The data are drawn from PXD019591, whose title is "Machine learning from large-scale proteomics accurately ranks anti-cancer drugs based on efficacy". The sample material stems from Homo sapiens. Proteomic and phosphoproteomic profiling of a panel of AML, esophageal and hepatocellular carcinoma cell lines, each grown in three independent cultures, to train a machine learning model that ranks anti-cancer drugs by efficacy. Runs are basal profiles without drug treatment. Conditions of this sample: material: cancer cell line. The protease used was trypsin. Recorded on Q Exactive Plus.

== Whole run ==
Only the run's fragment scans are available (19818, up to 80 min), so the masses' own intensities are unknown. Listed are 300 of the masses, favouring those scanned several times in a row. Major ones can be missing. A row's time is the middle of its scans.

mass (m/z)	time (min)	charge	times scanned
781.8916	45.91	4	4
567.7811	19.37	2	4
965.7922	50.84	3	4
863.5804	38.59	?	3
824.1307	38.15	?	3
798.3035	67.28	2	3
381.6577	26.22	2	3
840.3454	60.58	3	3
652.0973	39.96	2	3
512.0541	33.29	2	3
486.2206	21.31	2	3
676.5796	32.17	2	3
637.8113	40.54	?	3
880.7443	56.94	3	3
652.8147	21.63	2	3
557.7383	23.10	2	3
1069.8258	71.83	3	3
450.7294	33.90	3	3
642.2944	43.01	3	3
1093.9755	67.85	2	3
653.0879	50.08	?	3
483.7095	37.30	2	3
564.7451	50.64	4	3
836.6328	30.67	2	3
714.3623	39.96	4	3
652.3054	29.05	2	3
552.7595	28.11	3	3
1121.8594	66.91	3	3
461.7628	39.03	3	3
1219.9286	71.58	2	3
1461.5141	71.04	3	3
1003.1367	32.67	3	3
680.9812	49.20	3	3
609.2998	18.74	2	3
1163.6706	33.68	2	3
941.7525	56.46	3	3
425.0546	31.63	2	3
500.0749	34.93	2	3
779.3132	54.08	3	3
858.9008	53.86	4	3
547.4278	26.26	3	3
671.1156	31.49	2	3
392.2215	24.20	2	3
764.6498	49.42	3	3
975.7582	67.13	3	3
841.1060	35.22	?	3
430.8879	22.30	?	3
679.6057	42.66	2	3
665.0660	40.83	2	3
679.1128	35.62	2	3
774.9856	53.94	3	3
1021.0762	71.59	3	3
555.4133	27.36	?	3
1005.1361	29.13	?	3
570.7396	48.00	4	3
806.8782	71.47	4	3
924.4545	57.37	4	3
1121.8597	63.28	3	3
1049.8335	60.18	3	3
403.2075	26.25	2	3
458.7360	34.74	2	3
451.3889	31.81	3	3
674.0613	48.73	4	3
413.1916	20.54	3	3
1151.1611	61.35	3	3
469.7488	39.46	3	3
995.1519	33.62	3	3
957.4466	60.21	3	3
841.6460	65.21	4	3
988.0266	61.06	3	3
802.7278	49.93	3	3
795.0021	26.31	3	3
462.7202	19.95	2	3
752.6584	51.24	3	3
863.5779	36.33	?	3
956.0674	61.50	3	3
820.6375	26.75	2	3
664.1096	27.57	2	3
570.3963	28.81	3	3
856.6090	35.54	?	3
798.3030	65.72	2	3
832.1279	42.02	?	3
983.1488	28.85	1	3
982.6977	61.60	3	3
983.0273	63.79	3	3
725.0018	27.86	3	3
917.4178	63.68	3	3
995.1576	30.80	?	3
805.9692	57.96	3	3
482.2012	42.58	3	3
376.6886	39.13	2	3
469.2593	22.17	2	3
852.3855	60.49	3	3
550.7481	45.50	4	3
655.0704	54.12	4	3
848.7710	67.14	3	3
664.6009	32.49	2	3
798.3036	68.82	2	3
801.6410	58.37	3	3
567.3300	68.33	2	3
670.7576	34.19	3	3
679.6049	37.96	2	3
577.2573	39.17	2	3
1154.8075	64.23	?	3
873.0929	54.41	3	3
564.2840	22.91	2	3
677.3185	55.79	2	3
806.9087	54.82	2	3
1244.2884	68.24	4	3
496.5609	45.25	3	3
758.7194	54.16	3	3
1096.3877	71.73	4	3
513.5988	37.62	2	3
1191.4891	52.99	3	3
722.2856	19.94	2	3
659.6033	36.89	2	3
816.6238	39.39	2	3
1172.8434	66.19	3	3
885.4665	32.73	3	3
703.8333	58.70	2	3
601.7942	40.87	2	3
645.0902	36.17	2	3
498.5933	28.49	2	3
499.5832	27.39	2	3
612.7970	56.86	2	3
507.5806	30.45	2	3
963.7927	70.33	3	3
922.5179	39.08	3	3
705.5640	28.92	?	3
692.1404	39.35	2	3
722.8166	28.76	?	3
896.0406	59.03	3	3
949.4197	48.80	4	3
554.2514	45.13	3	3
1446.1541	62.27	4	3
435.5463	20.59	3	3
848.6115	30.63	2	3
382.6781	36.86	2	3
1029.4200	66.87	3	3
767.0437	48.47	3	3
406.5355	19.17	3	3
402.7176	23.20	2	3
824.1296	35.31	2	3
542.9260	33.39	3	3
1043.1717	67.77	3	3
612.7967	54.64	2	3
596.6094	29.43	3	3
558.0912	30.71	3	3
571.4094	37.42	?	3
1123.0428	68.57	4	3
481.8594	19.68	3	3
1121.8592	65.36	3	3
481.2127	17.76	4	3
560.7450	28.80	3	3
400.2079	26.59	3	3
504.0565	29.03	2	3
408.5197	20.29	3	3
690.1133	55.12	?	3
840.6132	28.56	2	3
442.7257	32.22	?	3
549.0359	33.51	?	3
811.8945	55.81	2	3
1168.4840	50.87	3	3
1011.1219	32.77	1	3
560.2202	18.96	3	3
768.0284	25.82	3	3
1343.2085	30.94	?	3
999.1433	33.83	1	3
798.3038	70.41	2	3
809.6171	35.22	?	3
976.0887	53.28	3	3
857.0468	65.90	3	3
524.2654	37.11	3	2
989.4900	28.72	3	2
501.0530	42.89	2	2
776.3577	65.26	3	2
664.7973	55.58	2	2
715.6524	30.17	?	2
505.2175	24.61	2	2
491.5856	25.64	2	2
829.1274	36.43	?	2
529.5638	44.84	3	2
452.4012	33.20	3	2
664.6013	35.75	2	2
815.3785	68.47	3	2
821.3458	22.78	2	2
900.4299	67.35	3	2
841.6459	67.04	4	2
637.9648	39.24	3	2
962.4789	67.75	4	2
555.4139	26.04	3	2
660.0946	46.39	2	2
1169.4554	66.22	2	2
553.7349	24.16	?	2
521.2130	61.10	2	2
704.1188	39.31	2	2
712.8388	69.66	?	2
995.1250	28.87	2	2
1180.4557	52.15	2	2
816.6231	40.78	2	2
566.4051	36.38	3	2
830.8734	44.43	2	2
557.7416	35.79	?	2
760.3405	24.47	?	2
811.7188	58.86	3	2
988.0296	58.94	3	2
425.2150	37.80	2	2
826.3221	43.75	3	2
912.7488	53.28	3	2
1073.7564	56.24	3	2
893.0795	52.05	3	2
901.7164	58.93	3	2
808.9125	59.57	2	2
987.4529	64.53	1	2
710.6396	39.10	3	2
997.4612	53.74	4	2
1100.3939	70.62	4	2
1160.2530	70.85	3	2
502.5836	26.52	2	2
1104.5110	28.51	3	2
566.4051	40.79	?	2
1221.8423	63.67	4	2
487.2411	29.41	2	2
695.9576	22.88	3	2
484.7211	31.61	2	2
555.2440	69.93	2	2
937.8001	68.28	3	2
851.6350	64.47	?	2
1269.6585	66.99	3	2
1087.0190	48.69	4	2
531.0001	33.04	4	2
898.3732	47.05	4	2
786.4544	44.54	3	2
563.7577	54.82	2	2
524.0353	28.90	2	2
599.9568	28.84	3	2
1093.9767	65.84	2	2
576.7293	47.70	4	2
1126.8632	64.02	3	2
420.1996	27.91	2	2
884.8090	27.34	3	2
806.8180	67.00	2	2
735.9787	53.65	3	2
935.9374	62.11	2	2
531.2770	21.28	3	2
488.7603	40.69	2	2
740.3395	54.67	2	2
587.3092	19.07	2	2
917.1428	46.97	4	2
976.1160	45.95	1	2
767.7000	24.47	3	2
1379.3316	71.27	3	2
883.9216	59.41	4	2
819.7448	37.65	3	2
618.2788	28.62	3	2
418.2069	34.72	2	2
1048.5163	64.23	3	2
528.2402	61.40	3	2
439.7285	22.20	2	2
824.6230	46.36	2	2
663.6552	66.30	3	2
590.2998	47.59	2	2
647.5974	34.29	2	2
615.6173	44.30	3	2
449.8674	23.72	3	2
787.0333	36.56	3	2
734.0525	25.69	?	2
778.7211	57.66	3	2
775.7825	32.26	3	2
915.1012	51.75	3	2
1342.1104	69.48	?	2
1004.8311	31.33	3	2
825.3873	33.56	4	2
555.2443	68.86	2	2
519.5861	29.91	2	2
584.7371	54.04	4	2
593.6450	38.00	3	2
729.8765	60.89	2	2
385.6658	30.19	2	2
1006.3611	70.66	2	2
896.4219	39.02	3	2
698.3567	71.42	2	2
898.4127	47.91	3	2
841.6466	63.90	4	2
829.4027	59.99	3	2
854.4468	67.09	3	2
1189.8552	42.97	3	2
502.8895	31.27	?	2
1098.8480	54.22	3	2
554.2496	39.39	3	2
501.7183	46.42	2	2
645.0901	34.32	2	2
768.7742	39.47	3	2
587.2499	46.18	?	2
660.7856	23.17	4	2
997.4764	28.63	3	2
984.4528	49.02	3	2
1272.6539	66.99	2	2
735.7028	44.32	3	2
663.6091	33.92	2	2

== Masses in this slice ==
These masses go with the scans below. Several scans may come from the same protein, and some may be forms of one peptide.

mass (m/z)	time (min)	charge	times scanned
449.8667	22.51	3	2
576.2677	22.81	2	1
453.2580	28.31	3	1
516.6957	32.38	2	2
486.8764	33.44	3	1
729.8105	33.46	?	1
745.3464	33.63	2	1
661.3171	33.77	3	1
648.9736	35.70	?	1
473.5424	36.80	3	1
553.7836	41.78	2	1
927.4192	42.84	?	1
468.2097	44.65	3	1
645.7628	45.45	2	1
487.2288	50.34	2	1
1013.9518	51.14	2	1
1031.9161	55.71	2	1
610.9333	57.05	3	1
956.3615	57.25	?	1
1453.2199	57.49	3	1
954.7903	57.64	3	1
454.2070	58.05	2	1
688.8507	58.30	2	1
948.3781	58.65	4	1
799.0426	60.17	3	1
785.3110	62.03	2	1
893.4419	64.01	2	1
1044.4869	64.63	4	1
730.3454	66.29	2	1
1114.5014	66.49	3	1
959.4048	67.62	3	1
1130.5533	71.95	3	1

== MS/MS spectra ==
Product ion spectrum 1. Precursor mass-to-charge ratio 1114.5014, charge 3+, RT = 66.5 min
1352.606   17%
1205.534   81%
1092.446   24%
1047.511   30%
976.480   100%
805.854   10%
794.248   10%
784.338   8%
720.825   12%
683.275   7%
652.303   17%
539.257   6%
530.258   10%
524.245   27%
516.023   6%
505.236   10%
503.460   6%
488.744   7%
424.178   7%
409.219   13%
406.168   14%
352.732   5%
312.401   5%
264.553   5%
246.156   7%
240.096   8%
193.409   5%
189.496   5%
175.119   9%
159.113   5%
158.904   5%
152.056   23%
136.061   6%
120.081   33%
Rank 1: (pyro)-QNPTVGSHC(cam)AGLFSTSVLGGSS(ph)SAPNLQDYAR (prob. 20%); (pyro)-QNPTVGSHC(cam)AGLFSTSVLGGS(ph)SSAPNLQDYAR (prob. 20%); (pyro)-QNPTVGSHC(cam)AGLFSTSVLGGSSS(ph)APNLQDYAR (prob. 20%); (pyro)-QNPTVGSHC(cam)AGLFSTS(ph)VLGGSSSAPNLQDYAR (prob. 10%)
Same sequence; the site is what is uncertain.
Annotated peaks for the first candidate: imm(F) at 120.081, y(1) at 175.119, y(2) at 246.156, b(4)-H2O at 406.168, y(3) at 409.219, b(4) at 424.178, y(8)^2+ at 488.744, b(5)-H2O at 505.236, y(4) at 524.245, y(5) at 652.303, b(16)-NH3^2+ at 805.854, y(8) at 976.480, y(9) at 1047.511, b(11) at 1092.446, b(12) at 1205.534, b(13) at 1352.606

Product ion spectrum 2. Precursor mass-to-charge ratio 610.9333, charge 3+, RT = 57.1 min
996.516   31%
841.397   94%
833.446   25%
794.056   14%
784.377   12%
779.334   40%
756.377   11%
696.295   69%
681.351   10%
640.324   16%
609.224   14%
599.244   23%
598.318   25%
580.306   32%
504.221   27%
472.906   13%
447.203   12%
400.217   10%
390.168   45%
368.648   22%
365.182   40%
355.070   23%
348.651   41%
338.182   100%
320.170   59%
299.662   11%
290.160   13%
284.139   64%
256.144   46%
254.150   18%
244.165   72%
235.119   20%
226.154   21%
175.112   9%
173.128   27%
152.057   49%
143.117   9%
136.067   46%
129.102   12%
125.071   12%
Rank 1: SLHPWYGIT(ph)PTSS(ph)PK (prob. 85%); SLHPWYGIT(ph)PTS(ph)SPK (prob. 10%)
Same sequence; the site is what is uncertain.
Annotated peaks for the first candidate: y(1)-H2O at 129.102, a(2) at 173.128, y(2)-H2O at 226.154, internal HP at 235.119, y(2) at 244.165, internal PW-CO at 256.144, internal PW at 284.139, y(6)-H3PO4^2+ at 299.662, b(3)-H2O at 320.170, b(3) at 338.182, y(6)^2+ at 348.651, y(7)-H3PO4^2+ at 390.168, y(4)-H3PO4 at 400.217, internal PWY at 447.203, internal PWYG at 504.221, y(6)-H3PO4 at 598.318, y(5) at 599.244, y(6) at 696.295, a(6) at 756.377, y(7)-H3PO4 at 779.334, b(6) at 784.377, b(7) at 841.397

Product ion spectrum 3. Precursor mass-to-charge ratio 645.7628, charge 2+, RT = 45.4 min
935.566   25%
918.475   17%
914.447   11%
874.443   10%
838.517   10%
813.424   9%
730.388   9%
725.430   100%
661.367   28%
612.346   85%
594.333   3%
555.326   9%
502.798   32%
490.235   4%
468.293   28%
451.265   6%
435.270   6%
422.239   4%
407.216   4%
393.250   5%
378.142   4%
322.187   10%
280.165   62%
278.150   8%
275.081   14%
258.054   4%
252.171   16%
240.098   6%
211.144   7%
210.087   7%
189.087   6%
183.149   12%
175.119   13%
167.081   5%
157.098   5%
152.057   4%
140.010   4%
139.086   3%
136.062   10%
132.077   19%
Rank 1: NC(cam)STS(ph)PEIFR (prob. 90%); NC(cam)S(ph)TSPEIFR (prob. 5%)
Same sequence; the site is what is uncertain.
Annotated peaks for the first candidate: y(1) at 175.119, b(2)-NH3 at 258.054, b(2) at 275.081, y(2) at 322.187, y(3) at 435.270, y(5) at 661.367, y(6)-H3PO4 at 730.388, y(8)-H3PO4 at 918.475

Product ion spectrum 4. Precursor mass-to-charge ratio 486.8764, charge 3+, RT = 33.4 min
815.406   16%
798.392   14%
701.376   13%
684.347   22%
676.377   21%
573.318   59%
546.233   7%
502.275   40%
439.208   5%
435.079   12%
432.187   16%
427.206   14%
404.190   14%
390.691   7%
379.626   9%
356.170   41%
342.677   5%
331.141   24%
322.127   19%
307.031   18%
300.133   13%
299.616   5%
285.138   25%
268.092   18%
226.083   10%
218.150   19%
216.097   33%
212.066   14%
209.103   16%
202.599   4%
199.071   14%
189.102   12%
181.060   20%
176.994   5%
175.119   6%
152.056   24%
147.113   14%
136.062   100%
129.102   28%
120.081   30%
Rank 1: SQS(ph)FNNQAFHAK (prob. 98%)
Annotated peaks: imm(F) at 120.081, y(1)-H2O at 129.102, y(1) at 147.113, b(2)-NH3 at 199.071, b(2) at 216.097, y(2) at 218.150, y(6)-NH3^2+ at 342.677, internal AFH at 356.170, internal AFHA at 427.206, b(4)-H3PO4 at 432.187, y(4) at 502.275, b(5)-H3PO4 at 546.233, y(5) at 573.318, y(6)-NH3 at 684.347, y(6) at 701.376, y(7)-NH3 at 798.392, y(7) at 815.406

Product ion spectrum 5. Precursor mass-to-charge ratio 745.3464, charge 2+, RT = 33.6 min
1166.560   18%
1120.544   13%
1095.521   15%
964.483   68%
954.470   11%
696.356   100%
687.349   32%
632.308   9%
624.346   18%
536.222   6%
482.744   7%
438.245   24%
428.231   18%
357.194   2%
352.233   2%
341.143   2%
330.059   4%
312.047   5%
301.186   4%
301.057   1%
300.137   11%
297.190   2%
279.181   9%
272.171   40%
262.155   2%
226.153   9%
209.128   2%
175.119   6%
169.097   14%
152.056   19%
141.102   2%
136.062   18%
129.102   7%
Rank 1: KPAMPQDSVPS(ph)PR (prob. 99%)
Annotated peaks: internal PA-CO at 141.102, internal PA at 169.097, y(1) at 175.119, b(2)-NH3 at 209.128, b(2) at 226.153, y(2) at 272.171, b(3)-H2O at 279.181, b(3) at 297.190, internal PAM at 300.137, internal PQD at 341.143, b(4) at 428.231, y(4)-H3PO4 at 438.245, y(9)-H3PO4^2+ at 482.744, y(4) at 536.222, y(6)-H3PO4 at 624.346, y(12)-H3PO4^2+ at 632.308, precursor-H3PO4^2+ at 696.356, b(9) at 954.470, y(9)-H3PO4 at 964.483, y(10)-H3PO4 at 1095.521, b(11)-H3PO4 at 1120.544, y(11)-H3PO4 at 1166.560

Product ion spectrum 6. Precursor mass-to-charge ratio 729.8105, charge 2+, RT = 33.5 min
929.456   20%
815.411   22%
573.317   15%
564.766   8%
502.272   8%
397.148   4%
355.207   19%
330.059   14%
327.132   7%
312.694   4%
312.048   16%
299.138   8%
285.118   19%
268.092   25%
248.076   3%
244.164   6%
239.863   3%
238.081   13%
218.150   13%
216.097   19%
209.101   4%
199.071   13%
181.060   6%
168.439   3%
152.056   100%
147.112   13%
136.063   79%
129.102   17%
The same neutral mass as scan 4, in a different charge state and at about the same time. Recurring here: that scan's b(2), y(1), y(2), y(4), y(5) and y(7).
Rank 1: SQS(ph)FNNQAFHAK (prob. 99%)
Annotated peaks: y(1)-H2O at 129.102, y(1) at 147.112, b(2)-NH3 at 199.071, b(2) at 216.097, y(2) at 218.150, b(3)-H3PO4 at 285.118, y(3) at 355.207, y(4) at 502.272, y(5) at 573.317, y(7) at 815.411, y(8) at 929.456

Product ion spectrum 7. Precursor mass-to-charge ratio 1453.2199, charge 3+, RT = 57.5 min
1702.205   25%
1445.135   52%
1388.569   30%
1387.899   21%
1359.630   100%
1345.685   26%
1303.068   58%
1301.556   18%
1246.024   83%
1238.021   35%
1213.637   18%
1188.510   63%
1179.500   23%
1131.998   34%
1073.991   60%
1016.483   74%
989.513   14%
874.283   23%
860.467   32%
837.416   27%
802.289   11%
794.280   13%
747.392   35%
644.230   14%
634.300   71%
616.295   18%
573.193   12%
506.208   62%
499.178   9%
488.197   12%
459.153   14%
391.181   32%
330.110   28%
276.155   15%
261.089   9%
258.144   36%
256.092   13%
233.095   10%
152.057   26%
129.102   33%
Rank 1: MES(ph)EGGADDS(ph)AEEGDLLDDDDNEDRGDDQLELIKDDEK (prob. 99%)
Annotated peaks: y(1)-H2O at 129.102, a(2) at 233.095, y(2)-H2O at 258.144, b(2) at 261.089, y(2) at 276.155, b(3)-H3PO4 at 330.110, y(3) at 391.181, b(4)-H3PO4 at 459.153, y(4)-H2O at 488.197, y(4) at 506.208, b(6)-H3PO4 at 573.193, y(5)-H2O at 616.295, y(5) at 634.300, b(7)-H3PO4 at 644.230, y(6) at 747.392, y(14)^2+ at 837.416, y(7) at 860.467, b(9)-H3PO4 at 874.283, y(8) at 989.513, y(17)^2+ at 1016.483, y(18)^2+ at 1073.991, y(10)-NH3 at 1213.637, y(21)-NH3^2+ at 1238.021, y(22)^2+ at 1303.068, y(11) at 1345.685, y(23)^2+ at 1359.630, y(30)-H3PO4^2+ at 1702.205

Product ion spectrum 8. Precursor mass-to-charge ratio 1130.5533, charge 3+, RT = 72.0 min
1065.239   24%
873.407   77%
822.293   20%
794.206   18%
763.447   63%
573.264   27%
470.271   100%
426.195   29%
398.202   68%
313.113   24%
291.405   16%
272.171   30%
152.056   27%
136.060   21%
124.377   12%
Rank 1: (pyro)-QGSGLFSNVLISGHGPGAHPQLPLT(ph)PLT(ph)PTPR (prob. 55%); (pyro)-QGSGLFSNVLIS(ph)GHGPGAHPQLPLTPLT(ph)PTPR (prob. 5%)
Same sequence; the site is what is uncertain.
Annotated peaks for the first candidate: y(2) at 272.171, b(4) at 313.113, a(5) at 398.202, b(5) at 426.195, y(4) at 470.271, b(6) at 573.264, y(7)-H3PO4 at 763.447, b(9) at 873.407

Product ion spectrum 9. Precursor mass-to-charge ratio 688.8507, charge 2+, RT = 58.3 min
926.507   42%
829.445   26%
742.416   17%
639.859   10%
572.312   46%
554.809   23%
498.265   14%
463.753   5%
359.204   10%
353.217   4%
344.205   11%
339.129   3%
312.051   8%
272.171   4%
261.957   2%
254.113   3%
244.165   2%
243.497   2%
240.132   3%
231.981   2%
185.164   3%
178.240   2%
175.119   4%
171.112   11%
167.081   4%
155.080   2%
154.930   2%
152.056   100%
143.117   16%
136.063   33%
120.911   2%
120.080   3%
Rank 1: GLLS(ph)PSGIGGVSPR (prob. 99%)
Annotated peaks: a(2) at 143.117, b(2) at 171.112, y(1) at 175.119, y(2) at 272.171, b(4)-H3PO4 at 353.217, y(3) at 359.204, y(10)^2+ at 463.753, y(5)-NH3 at 498.265, y(12)-H3PO4^2+ at 554.809, y(6) at 572.312, precursor-H3PO4^2+ at 639.859, y(8) at 742.416, y(9) at 829.445, y(10) at 926.507

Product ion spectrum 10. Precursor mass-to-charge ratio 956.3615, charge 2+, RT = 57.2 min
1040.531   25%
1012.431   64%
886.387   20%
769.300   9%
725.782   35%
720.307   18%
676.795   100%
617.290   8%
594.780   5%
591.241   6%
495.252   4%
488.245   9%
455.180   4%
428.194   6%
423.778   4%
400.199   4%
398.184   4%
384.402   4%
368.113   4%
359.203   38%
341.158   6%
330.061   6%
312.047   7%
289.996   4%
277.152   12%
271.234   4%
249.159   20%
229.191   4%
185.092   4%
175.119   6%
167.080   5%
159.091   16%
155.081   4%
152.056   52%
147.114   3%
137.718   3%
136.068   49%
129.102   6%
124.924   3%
Rank 1: YLS(ph)PGWGSAS(ph)EEEPSR (prob. 60%); YLSPGWGS(ph)AS(ph)EEEPSR (prob. 25%)
Same sequence; the site is what is uncertain.
Annotated peaks for the first candidate: imm(W) at 159.091, y(1) at 175.119, a(2) at 249.159, b(2) at 277.152, internal PGW at 341.158, y(3) at 359.203, internal PGWG at 398.184, y(4) at 488.245, y(5) at 617.290, y(13)-H2O^2+ at 725.782, y(14)-H3PO4^2+ at 769.300, y(8)-H3PO4 at 886.387

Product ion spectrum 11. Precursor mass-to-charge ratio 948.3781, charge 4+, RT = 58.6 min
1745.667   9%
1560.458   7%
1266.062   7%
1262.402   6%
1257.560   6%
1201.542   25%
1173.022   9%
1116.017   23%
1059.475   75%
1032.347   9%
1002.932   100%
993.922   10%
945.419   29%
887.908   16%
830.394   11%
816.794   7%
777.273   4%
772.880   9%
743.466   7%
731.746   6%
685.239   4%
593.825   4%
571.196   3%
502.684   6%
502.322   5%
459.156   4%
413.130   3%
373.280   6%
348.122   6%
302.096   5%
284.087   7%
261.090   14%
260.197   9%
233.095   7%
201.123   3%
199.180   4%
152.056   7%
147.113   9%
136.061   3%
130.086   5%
Rank 1: MESEGGADDS(ph)AEEGDLLDDDDNEDRGDDQLELIK (prob. 98%)
Annotated peaks: y(1)-NH3 at 130.086, y(1) at 147.113, a(2) at 233.095, y(2) at 260.197, b(2) at 261.090, internal ADD at 302.096, b(3) at 348.122, y(3) at 373.280, b(4)-H2O at 459.156, y(4) at 502.322, y(10)^2+ at 593.825, y(6) at 743.466, y(13)^2+ at 772.880, b(8) at 777.273, y(14)^2+ at 830.394, y(15)^2+ at 887.908, y(16)^2+ at 945.419, y(17)-H2O^2+ at 993.922, y(17)^2+ at 1002.932, b(11)-H3PO4 at 1032.347, y(18)^2+ at 1059.475, y(19)^2+ at 1116.017, y(22)-H2O^2+ at 1257.560, b(15) at 1560.458

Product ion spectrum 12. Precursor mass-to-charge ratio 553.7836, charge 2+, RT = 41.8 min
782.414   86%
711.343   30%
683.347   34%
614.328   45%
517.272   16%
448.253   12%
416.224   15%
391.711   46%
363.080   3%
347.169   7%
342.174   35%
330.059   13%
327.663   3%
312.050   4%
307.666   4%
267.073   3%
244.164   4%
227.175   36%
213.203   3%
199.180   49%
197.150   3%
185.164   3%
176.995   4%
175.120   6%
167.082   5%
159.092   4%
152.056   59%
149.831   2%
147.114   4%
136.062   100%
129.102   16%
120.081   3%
Rank 1: ILVS(ph)PTGPSR (prob. 99%)
Annotated peaks: y(1) at 175.120, a(2) at 199.180, b(2) at 227.175, internal VS(ph) at 267.073, y(6)^2+ at 307.666, y(3)-NH3 at 342.174, y(8)-H3PO4^2+ at 391.711, y(4) at 416.224, y(9)-H3PO4^2+ at 448.253, y(5) at 517.272, y(6) at 614.328, y(7)-H3PO4 at 683.347, y(8)-H3PO4 at 782.414

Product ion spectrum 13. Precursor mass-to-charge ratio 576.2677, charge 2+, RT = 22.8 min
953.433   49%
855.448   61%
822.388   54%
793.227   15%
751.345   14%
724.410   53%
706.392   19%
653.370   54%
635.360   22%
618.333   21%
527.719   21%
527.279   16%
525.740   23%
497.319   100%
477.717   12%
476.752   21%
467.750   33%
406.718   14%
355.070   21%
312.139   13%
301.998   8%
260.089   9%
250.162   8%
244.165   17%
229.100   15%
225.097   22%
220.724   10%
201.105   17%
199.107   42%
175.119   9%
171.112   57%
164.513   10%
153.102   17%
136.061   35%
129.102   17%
Rank 1: TPMASS(ph)PRPK (prob. 98%)
Annotated peaks: y(1)-H2O at 129.102, a(2) at 171.112, b(2) at 199.107, internal PM-CO at 201.105, internal PM at 229.100, y(2) at 244.165, b(3)-H2O at 312.139, y(9)-H3PO4^2+ at 476.752, y(4) at 497.319, y(9)^2+ at 525.740, precursor-H3PO4^2+ at 527.279, y(6)-H3PO4 at 653.370, y(7)-H3PO4 at 724.410, y(6) at 751.345, y(7) at 822.388, y(8)-H3PO4 at 855.448, y(8) at 953.433

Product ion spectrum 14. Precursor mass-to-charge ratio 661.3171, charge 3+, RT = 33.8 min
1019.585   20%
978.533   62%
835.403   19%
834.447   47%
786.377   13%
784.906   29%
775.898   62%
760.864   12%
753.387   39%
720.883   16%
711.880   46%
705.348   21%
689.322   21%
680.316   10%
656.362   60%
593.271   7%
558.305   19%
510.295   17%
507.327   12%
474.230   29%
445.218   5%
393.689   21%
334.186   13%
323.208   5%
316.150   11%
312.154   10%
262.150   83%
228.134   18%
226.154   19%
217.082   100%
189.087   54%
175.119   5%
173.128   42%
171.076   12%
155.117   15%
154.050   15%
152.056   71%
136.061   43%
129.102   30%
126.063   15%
Rank 1: KPAPLPPSSS(ph)PGPPSQDSR (prob. 60%); KPAPLPPSS(ph)SPGPPSQDSR (prob. 20%); KPAPLPPS(ph)SSPGPPSQDSR (prob. 10%)
Same sequence; the site is what is uncertain.
Annotated peaks for the first candidate: y(1) at 175.119, b(2) at 226.154, y(2) at 262.150, y(7)^2+ at 393.689, b(5) at 507.327, y(6) at 689.322, y(7) at 786.377

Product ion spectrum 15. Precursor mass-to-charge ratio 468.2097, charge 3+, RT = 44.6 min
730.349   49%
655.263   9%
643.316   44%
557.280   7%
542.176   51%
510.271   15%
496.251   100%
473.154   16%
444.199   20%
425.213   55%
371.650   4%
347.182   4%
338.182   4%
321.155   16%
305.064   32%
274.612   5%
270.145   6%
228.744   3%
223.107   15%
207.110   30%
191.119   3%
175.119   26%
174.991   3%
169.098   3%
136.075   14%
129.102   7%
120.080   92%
Rank 1: HS(ph)PASLSFASYR (prob. 99%)
Annotated peaks: imm(F) at 120.080, imm(Y) at 136.075, internal PA at 169.098, y(1) at 175.119, b(2) at 305.064, y(2)-NH3 at 321.155, y(2) at 338.182, b(7)-H2O^2+ at 371.650, y(3) at 425.213, b(4) at 473.154, y(4) at 496.251, b(5)-H2O at 542.176, y(5) at 643.316, b(6)-H2O at 655.263, y(6) at 730.349

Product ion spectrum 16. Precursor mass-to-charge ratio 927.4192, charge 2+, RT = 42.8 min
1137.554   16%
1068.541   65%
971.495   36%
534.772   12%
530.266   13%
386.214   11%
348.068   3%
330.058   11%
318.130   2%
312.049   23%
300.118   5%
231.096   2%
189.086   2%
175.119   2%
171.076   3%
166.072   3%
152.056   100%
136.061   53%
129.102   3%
Rank 1: TSETSIS(ph)PPGSSIGSPNR (prob. 85%)
Annotated peaks: b(2)-H2O at 171.076, y(1) at 175.119, b(2) at 189.086, internal ET at 231.096, b(3)-H2O at 300.118, b(3) at 318.130, y(3) at 386.214, y(5) at 530.266, y(11)^2+ at 534.772, y(10) at 971.495, y(11) at 1068.541, y(12)-H3PO4 at 1137.554

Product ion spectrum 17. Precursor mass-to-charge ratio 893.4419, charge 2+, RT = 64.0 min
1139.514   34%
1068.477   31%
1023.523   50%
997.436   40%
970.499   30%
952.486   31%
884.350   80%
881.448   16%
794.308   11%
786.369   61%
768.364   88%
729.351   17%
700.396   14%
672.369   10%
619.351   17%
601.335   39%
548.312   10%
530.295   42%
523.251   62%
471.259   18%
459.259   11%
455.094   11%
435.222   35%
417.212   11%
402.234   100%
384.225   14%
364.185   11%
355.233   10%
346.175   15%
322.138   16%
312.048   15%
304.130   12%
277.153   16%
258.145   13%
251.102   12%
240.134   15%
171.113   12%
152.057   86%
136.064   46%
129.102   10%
Rank 1: VASYLLAALGGNSS(ph)PSAK (prob. 95%)
Annotated peaks: y(1)-H2O at 129.102, b(2) at 171.113, b(3)-H2O at 240.134, internal SY at 251.102, b(3) at 258.145, internal YL at 277.153, internal ASY-H2O at 304.130, internal ASY at 322.138, internal SYL-H2O at 346.175, internal SYL at 364.185, y(4)-H2O at 384.225, y(4) at 402.234, internal ASYL at 435.222, y(5)-H3PO4 at 471.259, b(7)-H2O at 700.396, y(8)-H3PO4 at 729.351, y(9)-H3PO4 at 786.369, y(9) at 884.350, y(11)-H3PO4 at 970.499, y(10) at 997.436, y(11) at 1068.477, y(12) at 1139.514

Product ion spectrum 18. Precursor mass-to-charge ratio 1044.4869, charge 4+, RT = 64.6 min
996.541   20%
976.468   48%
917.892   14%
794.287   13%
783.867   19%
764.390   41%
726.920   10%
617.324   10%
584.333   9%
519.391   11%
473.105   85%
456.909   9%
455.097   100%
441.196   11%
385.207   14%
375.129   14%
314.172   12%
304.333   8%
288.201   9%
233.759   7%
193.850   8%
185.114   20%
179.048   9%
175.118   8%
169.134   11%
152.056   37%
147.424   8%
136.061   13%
Rank 1: LAEAPSPAPTPSPTPVEDLGPQTSTS(ph)PGRLS(ph)PDFAEELR (prob. 25%); LAEAPS(ph)PAPTPSPTPVEDLGPQTSTSPGRLS(ph)PDFAEELR (prob. 10%); LAEAPSPAPTPS(ph)PTPVEDLGPQTSTSPGRLS(ph)PDFAEELR (prob. 10%)
Same sequence; the site is what is uncertain.
Annotated peaks for the first candidate: y(1) at 175.118, y(2) at 288.201, b(3) at 314.172, b(4) at 385.207, internal PVED at 441.196, y(5) at 617.324, y(6) at 764.390, y(13)^2+ at 783.867, y(15)^2+ at 917.892, y(8) at 976.468

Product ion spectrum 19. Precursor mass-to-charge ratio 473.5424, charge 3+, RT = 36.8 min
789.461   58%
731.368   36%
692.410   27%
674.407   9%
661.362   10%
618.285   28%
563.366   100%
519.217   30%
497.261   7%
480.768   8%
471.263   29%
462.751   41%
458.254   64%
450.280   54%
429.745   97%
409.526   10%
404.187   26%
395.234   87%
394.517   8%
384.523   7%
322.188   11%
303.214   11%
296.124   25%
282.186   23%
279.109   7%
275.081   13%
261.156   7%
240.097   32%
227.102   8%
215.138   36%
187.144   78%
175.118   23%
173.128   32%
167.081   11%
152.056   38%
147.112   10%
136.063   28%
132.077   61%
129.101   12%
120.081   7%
Against scan 3, the neutral mass is about 128.09 Da heavier. Shared peaks include scan 3's b(2). Moved by the same mass: scan 3's y(1) to 303.214 (y(2) here), y(2) to 450.280 (y(3) here), y(3) to 563.366 (y(4) here), y(5) to 789.461 (y(6) here).
Rank 1: NC(cam)STS(ph)PEIFRK (prob. 95%)
Annotated peaks: imm(F) at 120.081, y(1)-H2O at 129.101, y(1) at 147.112, internal PE at 227.102, b(2) at 275.081, y(4)^2+ at 282.186, y(2) at 303.214, y(6)^2+ at 395.234, y(7)-H3PO4^2+ at 429.745, y(3) at 450.280, y(4) at 563.366, y(5) at 692.410, y(6) at 789.461

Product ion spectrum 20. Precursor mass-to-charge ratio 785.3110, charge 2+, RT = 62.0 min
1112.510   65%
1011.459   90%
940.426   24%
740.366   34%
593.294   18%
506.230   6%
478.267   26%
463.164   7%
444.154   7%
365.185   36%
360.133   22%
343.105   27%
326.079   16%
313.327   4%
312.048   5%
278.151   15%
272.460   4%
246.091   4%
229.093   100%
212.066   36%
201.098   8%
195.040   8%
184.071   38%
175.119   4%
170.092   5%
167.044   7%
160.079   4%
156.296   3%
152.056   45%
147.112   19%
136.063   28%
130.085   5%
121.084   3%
Rank 1: NNMTAS(ph)MFDLSMK (prob. 99%)
Annotated peaks: y(1)-NH3 at 130.085, y(1) at 147.112, a(2) at 201.098, b(2)-NH3 at 212.066, b(2) at 229.093, internal NM at 246.091, y(2) at 278.151, b(3)-NH3 at 343.105, b(3) at 360.133, y(3) at 365.185, b(4)-NH3 at 444.154, y(4) at 478.267, y(9)-H3PO4^2+ at 506.230, y(5) at 593.294, y(6) at 740.366, y(8)-H3PO4 at 940.426, y(9)-H3PO4 at 1011.459, y(10)-H3PO4 at 1112.510

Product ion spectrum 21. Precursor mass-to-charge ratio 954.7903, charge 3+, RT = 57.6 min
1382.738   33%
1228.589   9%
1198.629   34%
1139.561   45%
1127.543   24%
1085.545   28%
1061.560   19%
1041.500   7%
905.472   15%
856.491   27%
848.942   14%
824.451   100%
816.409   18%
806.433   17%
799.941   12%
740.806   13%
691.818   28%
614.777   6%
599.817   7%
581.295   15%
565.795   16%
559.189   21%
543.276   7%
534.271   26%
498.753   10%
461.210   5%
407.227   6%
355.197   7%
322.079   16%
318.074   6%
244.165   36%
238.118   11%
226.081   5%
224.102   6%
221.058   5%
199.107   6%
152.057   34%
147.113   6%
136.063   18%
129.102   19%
Rank 1: KADTTTPTPTAILAPGS(ph)PAS(ph)PPGSLEPK (prob. 90%)
Annotated peaks: y(1)-H2O at 129.102, y(1) at 147.113, internal TP at 199.107, y(2) at 244.165, internal PGS(ph) at 322.079, y(3)-H2O at 355.197, b(10)-H2O^2+ at 498.753, b(11)-H2O^2+ at 534.271, b(11)^2+ at 543.276, internal PPGSLE at 581.295, b(12)^2+ at 599.817, y(12)-H3PO4^2+ at 614.777, y(14)-H3PO4^2+ at 691.818, y(14)^2+ at 740.806, y(8)-H2O at 806.433, b(8) at 816.409, y(8) at 824.451, y(11)-H3PO4 at 1061.560, b(11) at 1085.545, b(12) at 1198.629, b(14) at 1382.738

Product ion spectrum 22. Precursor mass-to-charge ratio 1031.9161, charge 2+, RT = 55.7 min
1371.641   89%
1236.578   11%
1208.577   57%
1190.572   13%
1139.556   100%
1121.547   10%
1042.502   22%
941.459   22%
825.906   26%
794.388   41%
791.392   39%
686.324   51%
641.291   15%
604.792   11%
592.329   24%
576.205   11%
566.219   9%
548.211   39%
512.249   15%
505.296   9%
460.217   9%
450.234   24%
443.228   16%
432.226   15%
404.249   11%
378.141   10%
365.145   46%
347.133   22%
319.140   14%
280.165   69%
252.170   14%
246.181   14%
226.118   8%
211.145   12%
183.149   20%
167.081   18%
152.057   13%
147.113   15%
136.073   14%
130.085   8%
Rank 1: ESS(ph)PLYS(ph)PTFSDSTSAVK (prob. 70%); ES(ph)SPLYS(ph)PTFSDSTSAVK (prob. 25%)
Same sequence; the site is what is uncertain.
Annotated peaks for the first candidate: y(1)-NH3 at 130.085, imm(Y) at 136.073, y(1) at 147.113, internal PL-CO at 183.149, internal PL at 211.145, y(2) at 246.181, internal S(ph)PL at 378.141, y(4) at 404.249, y(5) at 505.296, b(5)-H2O at 576.205, y(6) at 592.329, y(12)-H3PO4^2+ at 604.792, y(13)-H3PO4^2+ at 686.324, y(15)-H3PO4^2+ at 791.392, y(8) at 794.388, y(9) at 941.459, y(10) at 1042.502, y(11)-H2O at 1121.547, y(11) at 1139.556, y(12)-H3PO4 at 1208.577, y(13)-H3PO4 at 1371.641

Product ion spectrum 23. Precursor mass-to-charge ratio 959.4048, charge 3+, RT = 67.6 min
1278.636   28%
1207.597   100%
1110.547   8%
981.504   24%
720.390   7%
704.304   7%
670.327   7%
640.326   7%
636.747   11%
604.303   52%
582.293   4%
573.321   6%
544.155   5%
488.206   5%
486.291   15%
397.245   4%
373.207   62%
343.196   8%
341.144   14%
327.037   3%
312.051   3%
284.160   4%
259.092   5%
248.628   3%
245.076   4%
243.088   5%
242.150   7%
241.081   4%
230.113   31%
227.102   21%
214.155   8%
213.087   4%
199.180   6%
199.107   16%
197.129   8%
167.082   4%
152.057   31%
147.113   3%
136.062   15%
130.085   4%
Rank 1: QITQEEDDS(ph)DEEVAPENFFSLPEK (prob. 85%); QIT(ph)QEEDDSDEEVAPENFFSLPEK (prob. 5%)
Same sequence; the site is what is uncertain.
Annotated peaks for the first candidate: y(1)-NH3 at 130.085, y(1) at 147.113, internal PE-CO at 199.107, a(2) at 214.155, internal PE at 227.102, internal TQ at 230.113, internal EE-H2O at 241.081, b(2) at 242.150, internal ED at 245.076, internal EE at 259.092, internal PEN at 341.144, b(3) at 343.196, y(3) at 373.207, y(4) at 486.291, y(5) at 573.321, b(5)-H2O at 582.293, y(10)^2+ at 604.303, y(6) at 720.390, y(8) at 981.504, y(9) at 1110.547, y(10) at 1207.597, y(11) at 1278.636

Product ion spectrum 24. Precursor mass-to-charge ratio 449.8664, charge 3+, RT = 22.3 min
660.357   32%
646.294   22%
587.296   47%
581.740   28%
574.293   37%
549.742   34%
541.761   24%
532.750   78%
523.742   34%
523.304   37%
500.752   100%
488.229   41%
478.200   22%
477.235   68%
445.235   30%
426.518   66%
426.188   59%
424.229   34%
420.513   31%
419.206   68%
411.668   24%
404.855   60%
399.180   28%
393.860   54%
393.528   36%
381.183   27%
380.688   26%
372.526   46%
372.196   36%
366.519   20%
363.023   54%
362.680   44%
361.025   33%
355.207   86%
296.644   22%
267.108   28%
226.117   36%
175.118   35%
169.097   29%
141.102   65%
Rank 1: APQTQHVS(ph)PM(ox)R (prob. 95%)
Annotated peaks: a(2) at 141.102, b(2) at 169.097, y(1) at 175.118, y(3)-CH4SO at 355.207, y(6)-H3PO4^2+ at 362.680, b(4)-NH3 at 381.183, y(6)^2+ at 411.668, y(3) at 419.206, y(10)^3+ at 426.188, y(10)^3+ isotope at 426.518, y(8)-H3PO4^2+ at 477.235, y(4)-H3PO4 at 488.229, y(9)-NH3^2+ at 581.740, y(5)-H3PO4 at 587.296, b(6)-NH3 at 646.294

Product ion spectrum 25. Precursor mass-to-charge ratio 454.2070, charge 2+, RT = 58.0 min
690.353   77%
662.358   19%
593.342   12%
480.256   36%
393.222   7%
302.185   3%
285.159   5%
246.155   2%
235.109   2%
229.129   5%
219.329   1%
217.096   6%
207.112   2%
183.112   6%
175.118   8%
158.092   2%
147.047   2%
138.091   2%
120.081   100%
Rank 1: FS(ph)ISFAR (prob. 99%)
Annotated peaks: imm(F) at 120.081, y(1)-NH3 at 158.092, y(1) at 175.118, internal SF-CO at 207.112, b(2)-H3PO4 at 217.096, y(2)-NH3 at 229.129, internal SF at 235.109, y(2) at 246.155, y(3) at 393.222, y(4) at 480.256, y(5) at 593.342, y(6)-H3PO4 at 662.358

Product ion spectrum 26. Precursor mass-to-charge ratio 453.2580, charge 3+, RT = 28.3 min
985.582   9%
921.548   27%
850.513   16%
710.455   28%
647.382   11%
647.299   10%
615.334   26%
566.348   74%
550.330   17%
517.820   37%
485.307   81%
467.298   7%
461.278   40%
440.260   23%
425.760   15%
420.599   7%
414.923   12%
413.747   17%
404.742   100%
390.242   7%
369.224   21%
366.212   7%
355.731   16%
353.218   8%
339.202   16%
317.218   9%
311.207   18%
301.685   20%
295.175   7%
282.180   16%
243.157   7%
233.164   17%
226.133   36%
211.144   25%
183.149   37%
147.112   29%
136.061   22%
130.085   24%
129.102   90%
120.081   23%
Rank 1: KPLAAS(ph)PKPAGLK (prob. 99%)
Annotated peaks: y(1)-H2O at 129.102, y(1)-NH3 at 130.085, y(1) at 147.112, internal PL-CO at 183.149, internal PL at 211.144, y(5)^2+ at 243.157, internal PLA at 282.180, y(3) at 317.218, internal PAGL at 339.202, internal PLAA at 353.218, y(7)^2+ at 355.731, y(8)-H3PO4^2+ at 390.242, precursor-H3PO4^3+ at 420.599, y(9)-H3PO4^2+ at 425.760, y(10)-H3PO4^2+ at 461.278, y(5) at 485.307, y(11)-H3PO4^2+ at 517.820, b(6)-H3PO4 at 550.330, y(12)-H3PO4^2+ at 566.348, y(12)^2+ at 615.334, b(7)-H3PO4 at 647.382, y(7) at 710.455, y(9)-H3PO4 at 850.513, y(10)-H3PO4 at 921.548

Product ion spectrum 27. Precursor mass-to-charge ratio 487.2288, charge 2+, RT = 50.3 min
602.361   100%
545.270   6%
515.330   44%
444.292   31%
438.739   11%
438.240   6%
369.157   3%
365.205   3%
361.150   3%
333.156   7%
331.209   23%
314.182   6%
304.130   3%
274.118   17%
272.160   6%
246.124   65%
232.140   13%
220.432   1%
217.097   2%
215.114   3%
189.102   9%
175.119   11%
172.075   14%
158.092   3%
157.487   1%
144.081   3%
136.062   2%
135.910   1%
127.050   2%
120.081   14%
Rank 1: GS(ph)FSALVGR (prob. 99%)
Annotated peaks: imm(F) at 120.081, b(2)-H3PO4 at 127.050, y(1)-NH3 at 158.092, y(1) at 175.119, y(2)-NH3 at 215.114, y(2) at 232.140, internal SAL at 272.160, b(3)-H3PO4 at 274.118, y(3)-NH3 at 314.182, y(3) at 331.209, b(4)-H3PO4 at 361.150, precursor-H3PO4^2+ at 438.240, y(4) at 444.292, y(5) at 515.330, b(6)-H3PO4 at 545.270, y(6) at 602.361

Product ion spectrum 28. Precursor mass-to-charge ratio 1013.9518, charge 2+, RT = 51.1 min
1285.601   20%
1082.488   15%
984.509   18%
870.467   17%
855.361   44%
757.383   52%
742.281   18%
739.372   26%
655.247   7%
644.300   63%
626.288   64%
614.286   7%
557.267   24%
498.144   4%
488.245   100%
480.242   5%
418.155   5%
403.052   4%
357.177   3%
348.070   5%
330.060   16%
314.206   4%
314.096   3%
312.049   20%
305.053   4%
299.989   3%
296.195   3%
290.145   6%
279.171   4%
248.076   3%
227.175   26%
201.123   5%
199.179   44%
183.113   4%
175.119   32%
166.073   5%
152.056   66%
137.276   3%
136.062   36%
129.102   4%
Rank 1: LLSSNEDDANILSS(ph)PTDR (prob. 98%)
Annotated peaks: y(1) at 175.119, internal LS-H2O at 183.113, a(2) at 199.179, internal LS at 201.123, b(2) at 227.175, y(2) at 290.145, b(3)-H2O at 296.195, b(3) at 314.206, internal SSNE at 418.155, y(4) at 488.245, y(5)-H3PO4 at 557.267, y(6)-H3PO4 at 644.300, y(5) at 655.247, y(6) at 742.281, y(7)-H3PO4 at 757.383, y(7) at 855.361, y(8)-H3PO4 at 870.467, y(9)-H3PO4 at 984.509, y(9) at 1082.488, y(12)-H3PO4 at 1285.601

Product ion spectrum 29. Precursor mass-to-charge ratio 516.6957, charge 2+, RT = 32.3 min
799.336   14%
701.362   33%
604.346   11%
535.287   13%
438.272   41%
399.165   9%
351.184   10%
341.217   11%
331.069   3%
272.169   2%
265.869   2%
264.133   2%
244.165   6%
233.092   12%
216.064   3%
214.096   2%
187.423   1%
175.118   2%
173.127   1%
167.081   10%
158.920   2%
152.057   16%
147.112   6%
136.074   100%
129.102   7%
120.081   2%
Rank 1: YS(ph)PS(ph)PPPK (prob. 99%)
Annotated peaks: y(1)-H2O at 129.102, imm(Y) at 136.074, y(1) at 147.112, b(2)-H3PO4 at 233.092, y(2) at 244.165, b(2) at 331.069, y(3) at 341.217, y(4) at 438.272, y(6)-H3PO4 at 604.346

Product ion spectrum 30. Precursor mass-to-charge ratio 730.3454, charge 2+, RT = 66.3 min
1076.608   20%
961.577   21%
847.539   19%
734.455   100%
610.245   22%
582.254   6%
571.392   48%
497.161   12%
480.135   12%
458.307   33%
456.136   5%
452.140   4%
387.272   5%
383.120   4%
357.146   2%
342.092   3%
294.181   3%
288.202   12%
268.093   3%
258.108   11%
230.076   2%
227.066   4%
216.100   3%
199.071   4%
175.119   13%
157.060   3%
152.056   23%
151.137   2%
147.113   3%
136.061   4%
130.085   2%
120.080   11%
Rank 1: SS(ph)EDNLYLAVLR (prob. 60%); S(ph)SEDNLYLAVLR (prob. 35%)
Same sequence; the site is what is uncertain.
Annotated peaks for the first candidate: b(2)-H3PO4 at 157.060, y(1) at 175.119, internal DN at 230.076, y(2) at 288.202, y(3) at 387.272, y(4) at 458.307, y(5) at 571.392, y(6) at 734.455, y(7) at 847.539, y(8) at 961.577, y(9) at 1076.608

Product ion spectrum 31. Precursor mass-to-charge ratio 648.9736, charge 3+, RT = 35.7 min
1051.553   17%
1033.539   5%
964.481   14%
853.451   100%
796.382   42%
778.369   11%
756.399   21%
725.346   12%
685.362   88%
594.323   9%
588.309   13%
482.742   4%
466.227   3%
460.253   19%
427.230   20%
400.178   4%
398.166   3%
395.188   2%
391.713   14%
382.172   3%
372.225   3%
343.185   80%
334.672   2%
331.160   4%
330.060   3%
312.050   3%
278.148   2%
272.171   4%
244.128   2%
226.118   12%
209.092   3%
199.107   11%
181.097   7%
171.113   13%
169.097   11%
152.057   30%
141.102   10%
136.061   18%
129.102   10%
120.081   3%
Rank 1: SDKS(ph)PDLAPTPAPQSTPR (prob. 95%)
Annotated peaks: internal AP-CO at 141.102, internal AP at 169.097, internal PT-CO at 171.113, internal PT-H2O at 181.097, internal PT at 199.107, internal PQ at 226.118, internal DK at 244.128, y(2) at 272.171, b(3) at 331.160, y(6)-NH3^2+ at 334.672, y(6)^2+ at 343.185, b(4)-H3PO4 at 400.178, y(8)^2+ at 427.230, y(4) at 460.253, y(5) at 588.309, y(6) at 685.362, b(7)-H3PO4 at 725.346, y(7) at 756.399, b(8)-H3PO4 at 796.382, y(8) at 853.451, y(10)-H2O at 1033.539, y(10) at 1051.553

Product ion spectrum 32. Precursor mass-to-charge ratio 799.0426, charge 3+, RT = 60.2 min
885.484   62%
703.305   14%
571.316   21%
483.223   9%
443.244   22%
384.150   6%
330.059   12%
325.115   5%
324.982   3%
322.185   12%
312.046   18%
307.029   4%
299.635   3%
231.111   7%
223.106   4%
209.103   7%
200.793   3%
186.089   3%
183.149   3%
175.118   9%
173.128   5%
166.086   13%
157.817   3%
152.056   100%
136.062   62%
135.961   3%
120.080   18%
Rank 1: not identified

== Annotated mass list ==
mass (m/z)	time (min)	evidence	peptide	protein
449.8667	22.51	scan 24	APQTQHVS(ph)PM(ox)R	EEF1D
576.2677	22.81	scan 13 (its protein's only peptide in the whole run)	TPMASS(ph)PRPK	HP1BP3 (rests on one peptide)
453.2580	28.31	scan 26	KPLAAS(ph)PKPAGLK	MAP1B
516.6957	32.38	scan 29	YS(ph)PS(ph)PPPK	SRRM1
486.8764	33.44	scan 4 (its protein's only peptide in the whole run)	SQS(ph)FNNQAFHAK	PPP4R4 (rests on one peptide)
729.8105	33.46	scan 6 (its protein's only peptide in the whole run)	SQS(ph)FNNQAFHAK	PPP4R4 (rests on one peptide)
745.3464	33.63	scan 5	KPAMPQDSVPS(ph)PR	ACLY
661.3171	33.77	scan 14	KPAPLPPSSS(ph)PGPPSQDSR (site uncertain)	MICALL1
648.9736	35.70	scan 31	SDKS(ph)PDLAPTPAPQSTPR	EIF2A
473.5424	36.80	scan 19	NC(cam)STS(ph)PEIFRK	LARP6
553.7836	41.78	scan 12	ILVS(ph)PTGPSR	RRP1B
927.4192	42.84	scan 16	TSETSIS(ph)PPGSSIGSPNR	ABLIM3
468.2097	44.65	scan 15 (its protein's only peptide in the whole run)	HS(ph)PASLSFASYR	PARP4 (rests on one peptide)
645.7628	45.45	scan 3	NC(cam)STS(ph)PEIFR (site uncertain)	LARP6
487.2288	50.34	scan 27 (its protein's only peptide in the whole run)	GS(ph)FSALVGR	CUL4A (rests on one peptide)
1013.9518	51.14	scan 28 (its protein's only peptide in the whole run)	LLSSNEDDANILSS(ph)PTDR	MED24 (rests on one peptide)
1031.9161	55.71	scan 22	ESS(ph)PLYS(ph)PTFSDSTSAVK (site uncertain)	MAP1B
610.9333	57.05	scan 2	SLHPWYGIT(ph)PTSS(ph)PK (site uncertain)	MICALL1
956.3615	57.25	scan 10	YLS(ph)PGWGSAS(ph)EEEPSR (site uncertain)	LARP6
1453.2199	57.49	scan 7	MES(ph)EGGADDS(ph)AEEGDLLDDDDNEDRGDDQLELIKDDEK	HNRNPC
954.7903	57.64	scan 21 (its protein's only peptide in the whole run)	KADTTTPTPTAILAPGS(ph)PAS(ph)PPGSLEPK	BRD2 (rests on one peptide)
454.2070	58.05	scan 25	FS(ph)ISFAR	PPIP5K2
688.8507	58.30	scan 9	GLLS(ph)PSGIGGVSPR	SAMD4B
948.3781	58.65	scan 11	MESEGGADDS(ph)AEEGDLLDDDDNEDRGDDQLELIK	HNRNPC
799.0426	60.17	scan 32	unassigned	-
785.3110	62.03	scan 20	NNMTAS(ph)MFDLSMK	RAB11FIP1 (or a close relative)
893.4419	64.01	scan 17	VASYLLAALGGNSS(ph)PSAK	RPLP2
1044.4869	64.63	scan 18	LAEAPSPAPTPSPTPVEDLGPQTSTS(ph)PGRLS(ph)PDFAEELR (only a guess)	a variant or close relative of SCRIB, if the peptide is right
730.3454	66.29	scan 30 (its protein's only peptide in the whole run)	SS(ph)EDNLYLAVLR (site uncertain)	PLEC (rests on one peptide)
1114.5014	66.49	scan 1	(pyro)-QNPTVGSHC(cam)AGLFSTSVLGGSS(ph)SAPNLQDYAR (only a guess)	PPIP5K2, if the peptide is right
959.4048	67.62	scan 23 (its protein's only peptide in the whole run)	QITQEEDDS(ph)DEEVAPENFFSLPEK (site uncertain)	PRCC (rests on one peptide)
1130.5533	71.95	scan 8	(pyro)-QGSGLFSNVLISGHGPGAHPQLPLT(ph)PLT(ph)PTPR (uncertain)	TRERF1, if the peptide is right

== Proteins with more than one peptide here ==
- Scans 2 and 14: 2 peptides of MICAL-like protein 1 (MICALL1, Q8N3F8). These scans cover residues 382-400 and 459-473 of its 863 residues.
- Scans 3, 10 and 19: 3 peptides of La-related protein 6 (LARP6, Q9BRS8). These scans cover residues 49-64 and 405-415 of its 491 residues.
- Scans 7 and 11: 2 peptides of Heterogeneous nuclear ribonucleoproteins C1/C2 (HNRNPC, P07910). These scans cover residues 251-288 of its 306 residues.
- Scans 22 and 26: 2 peptides of Microtubule-associated protein 1B (MAP1B, P46821). These scans cover residues 1791-1808 and 2266-2278 of its 2468 residues.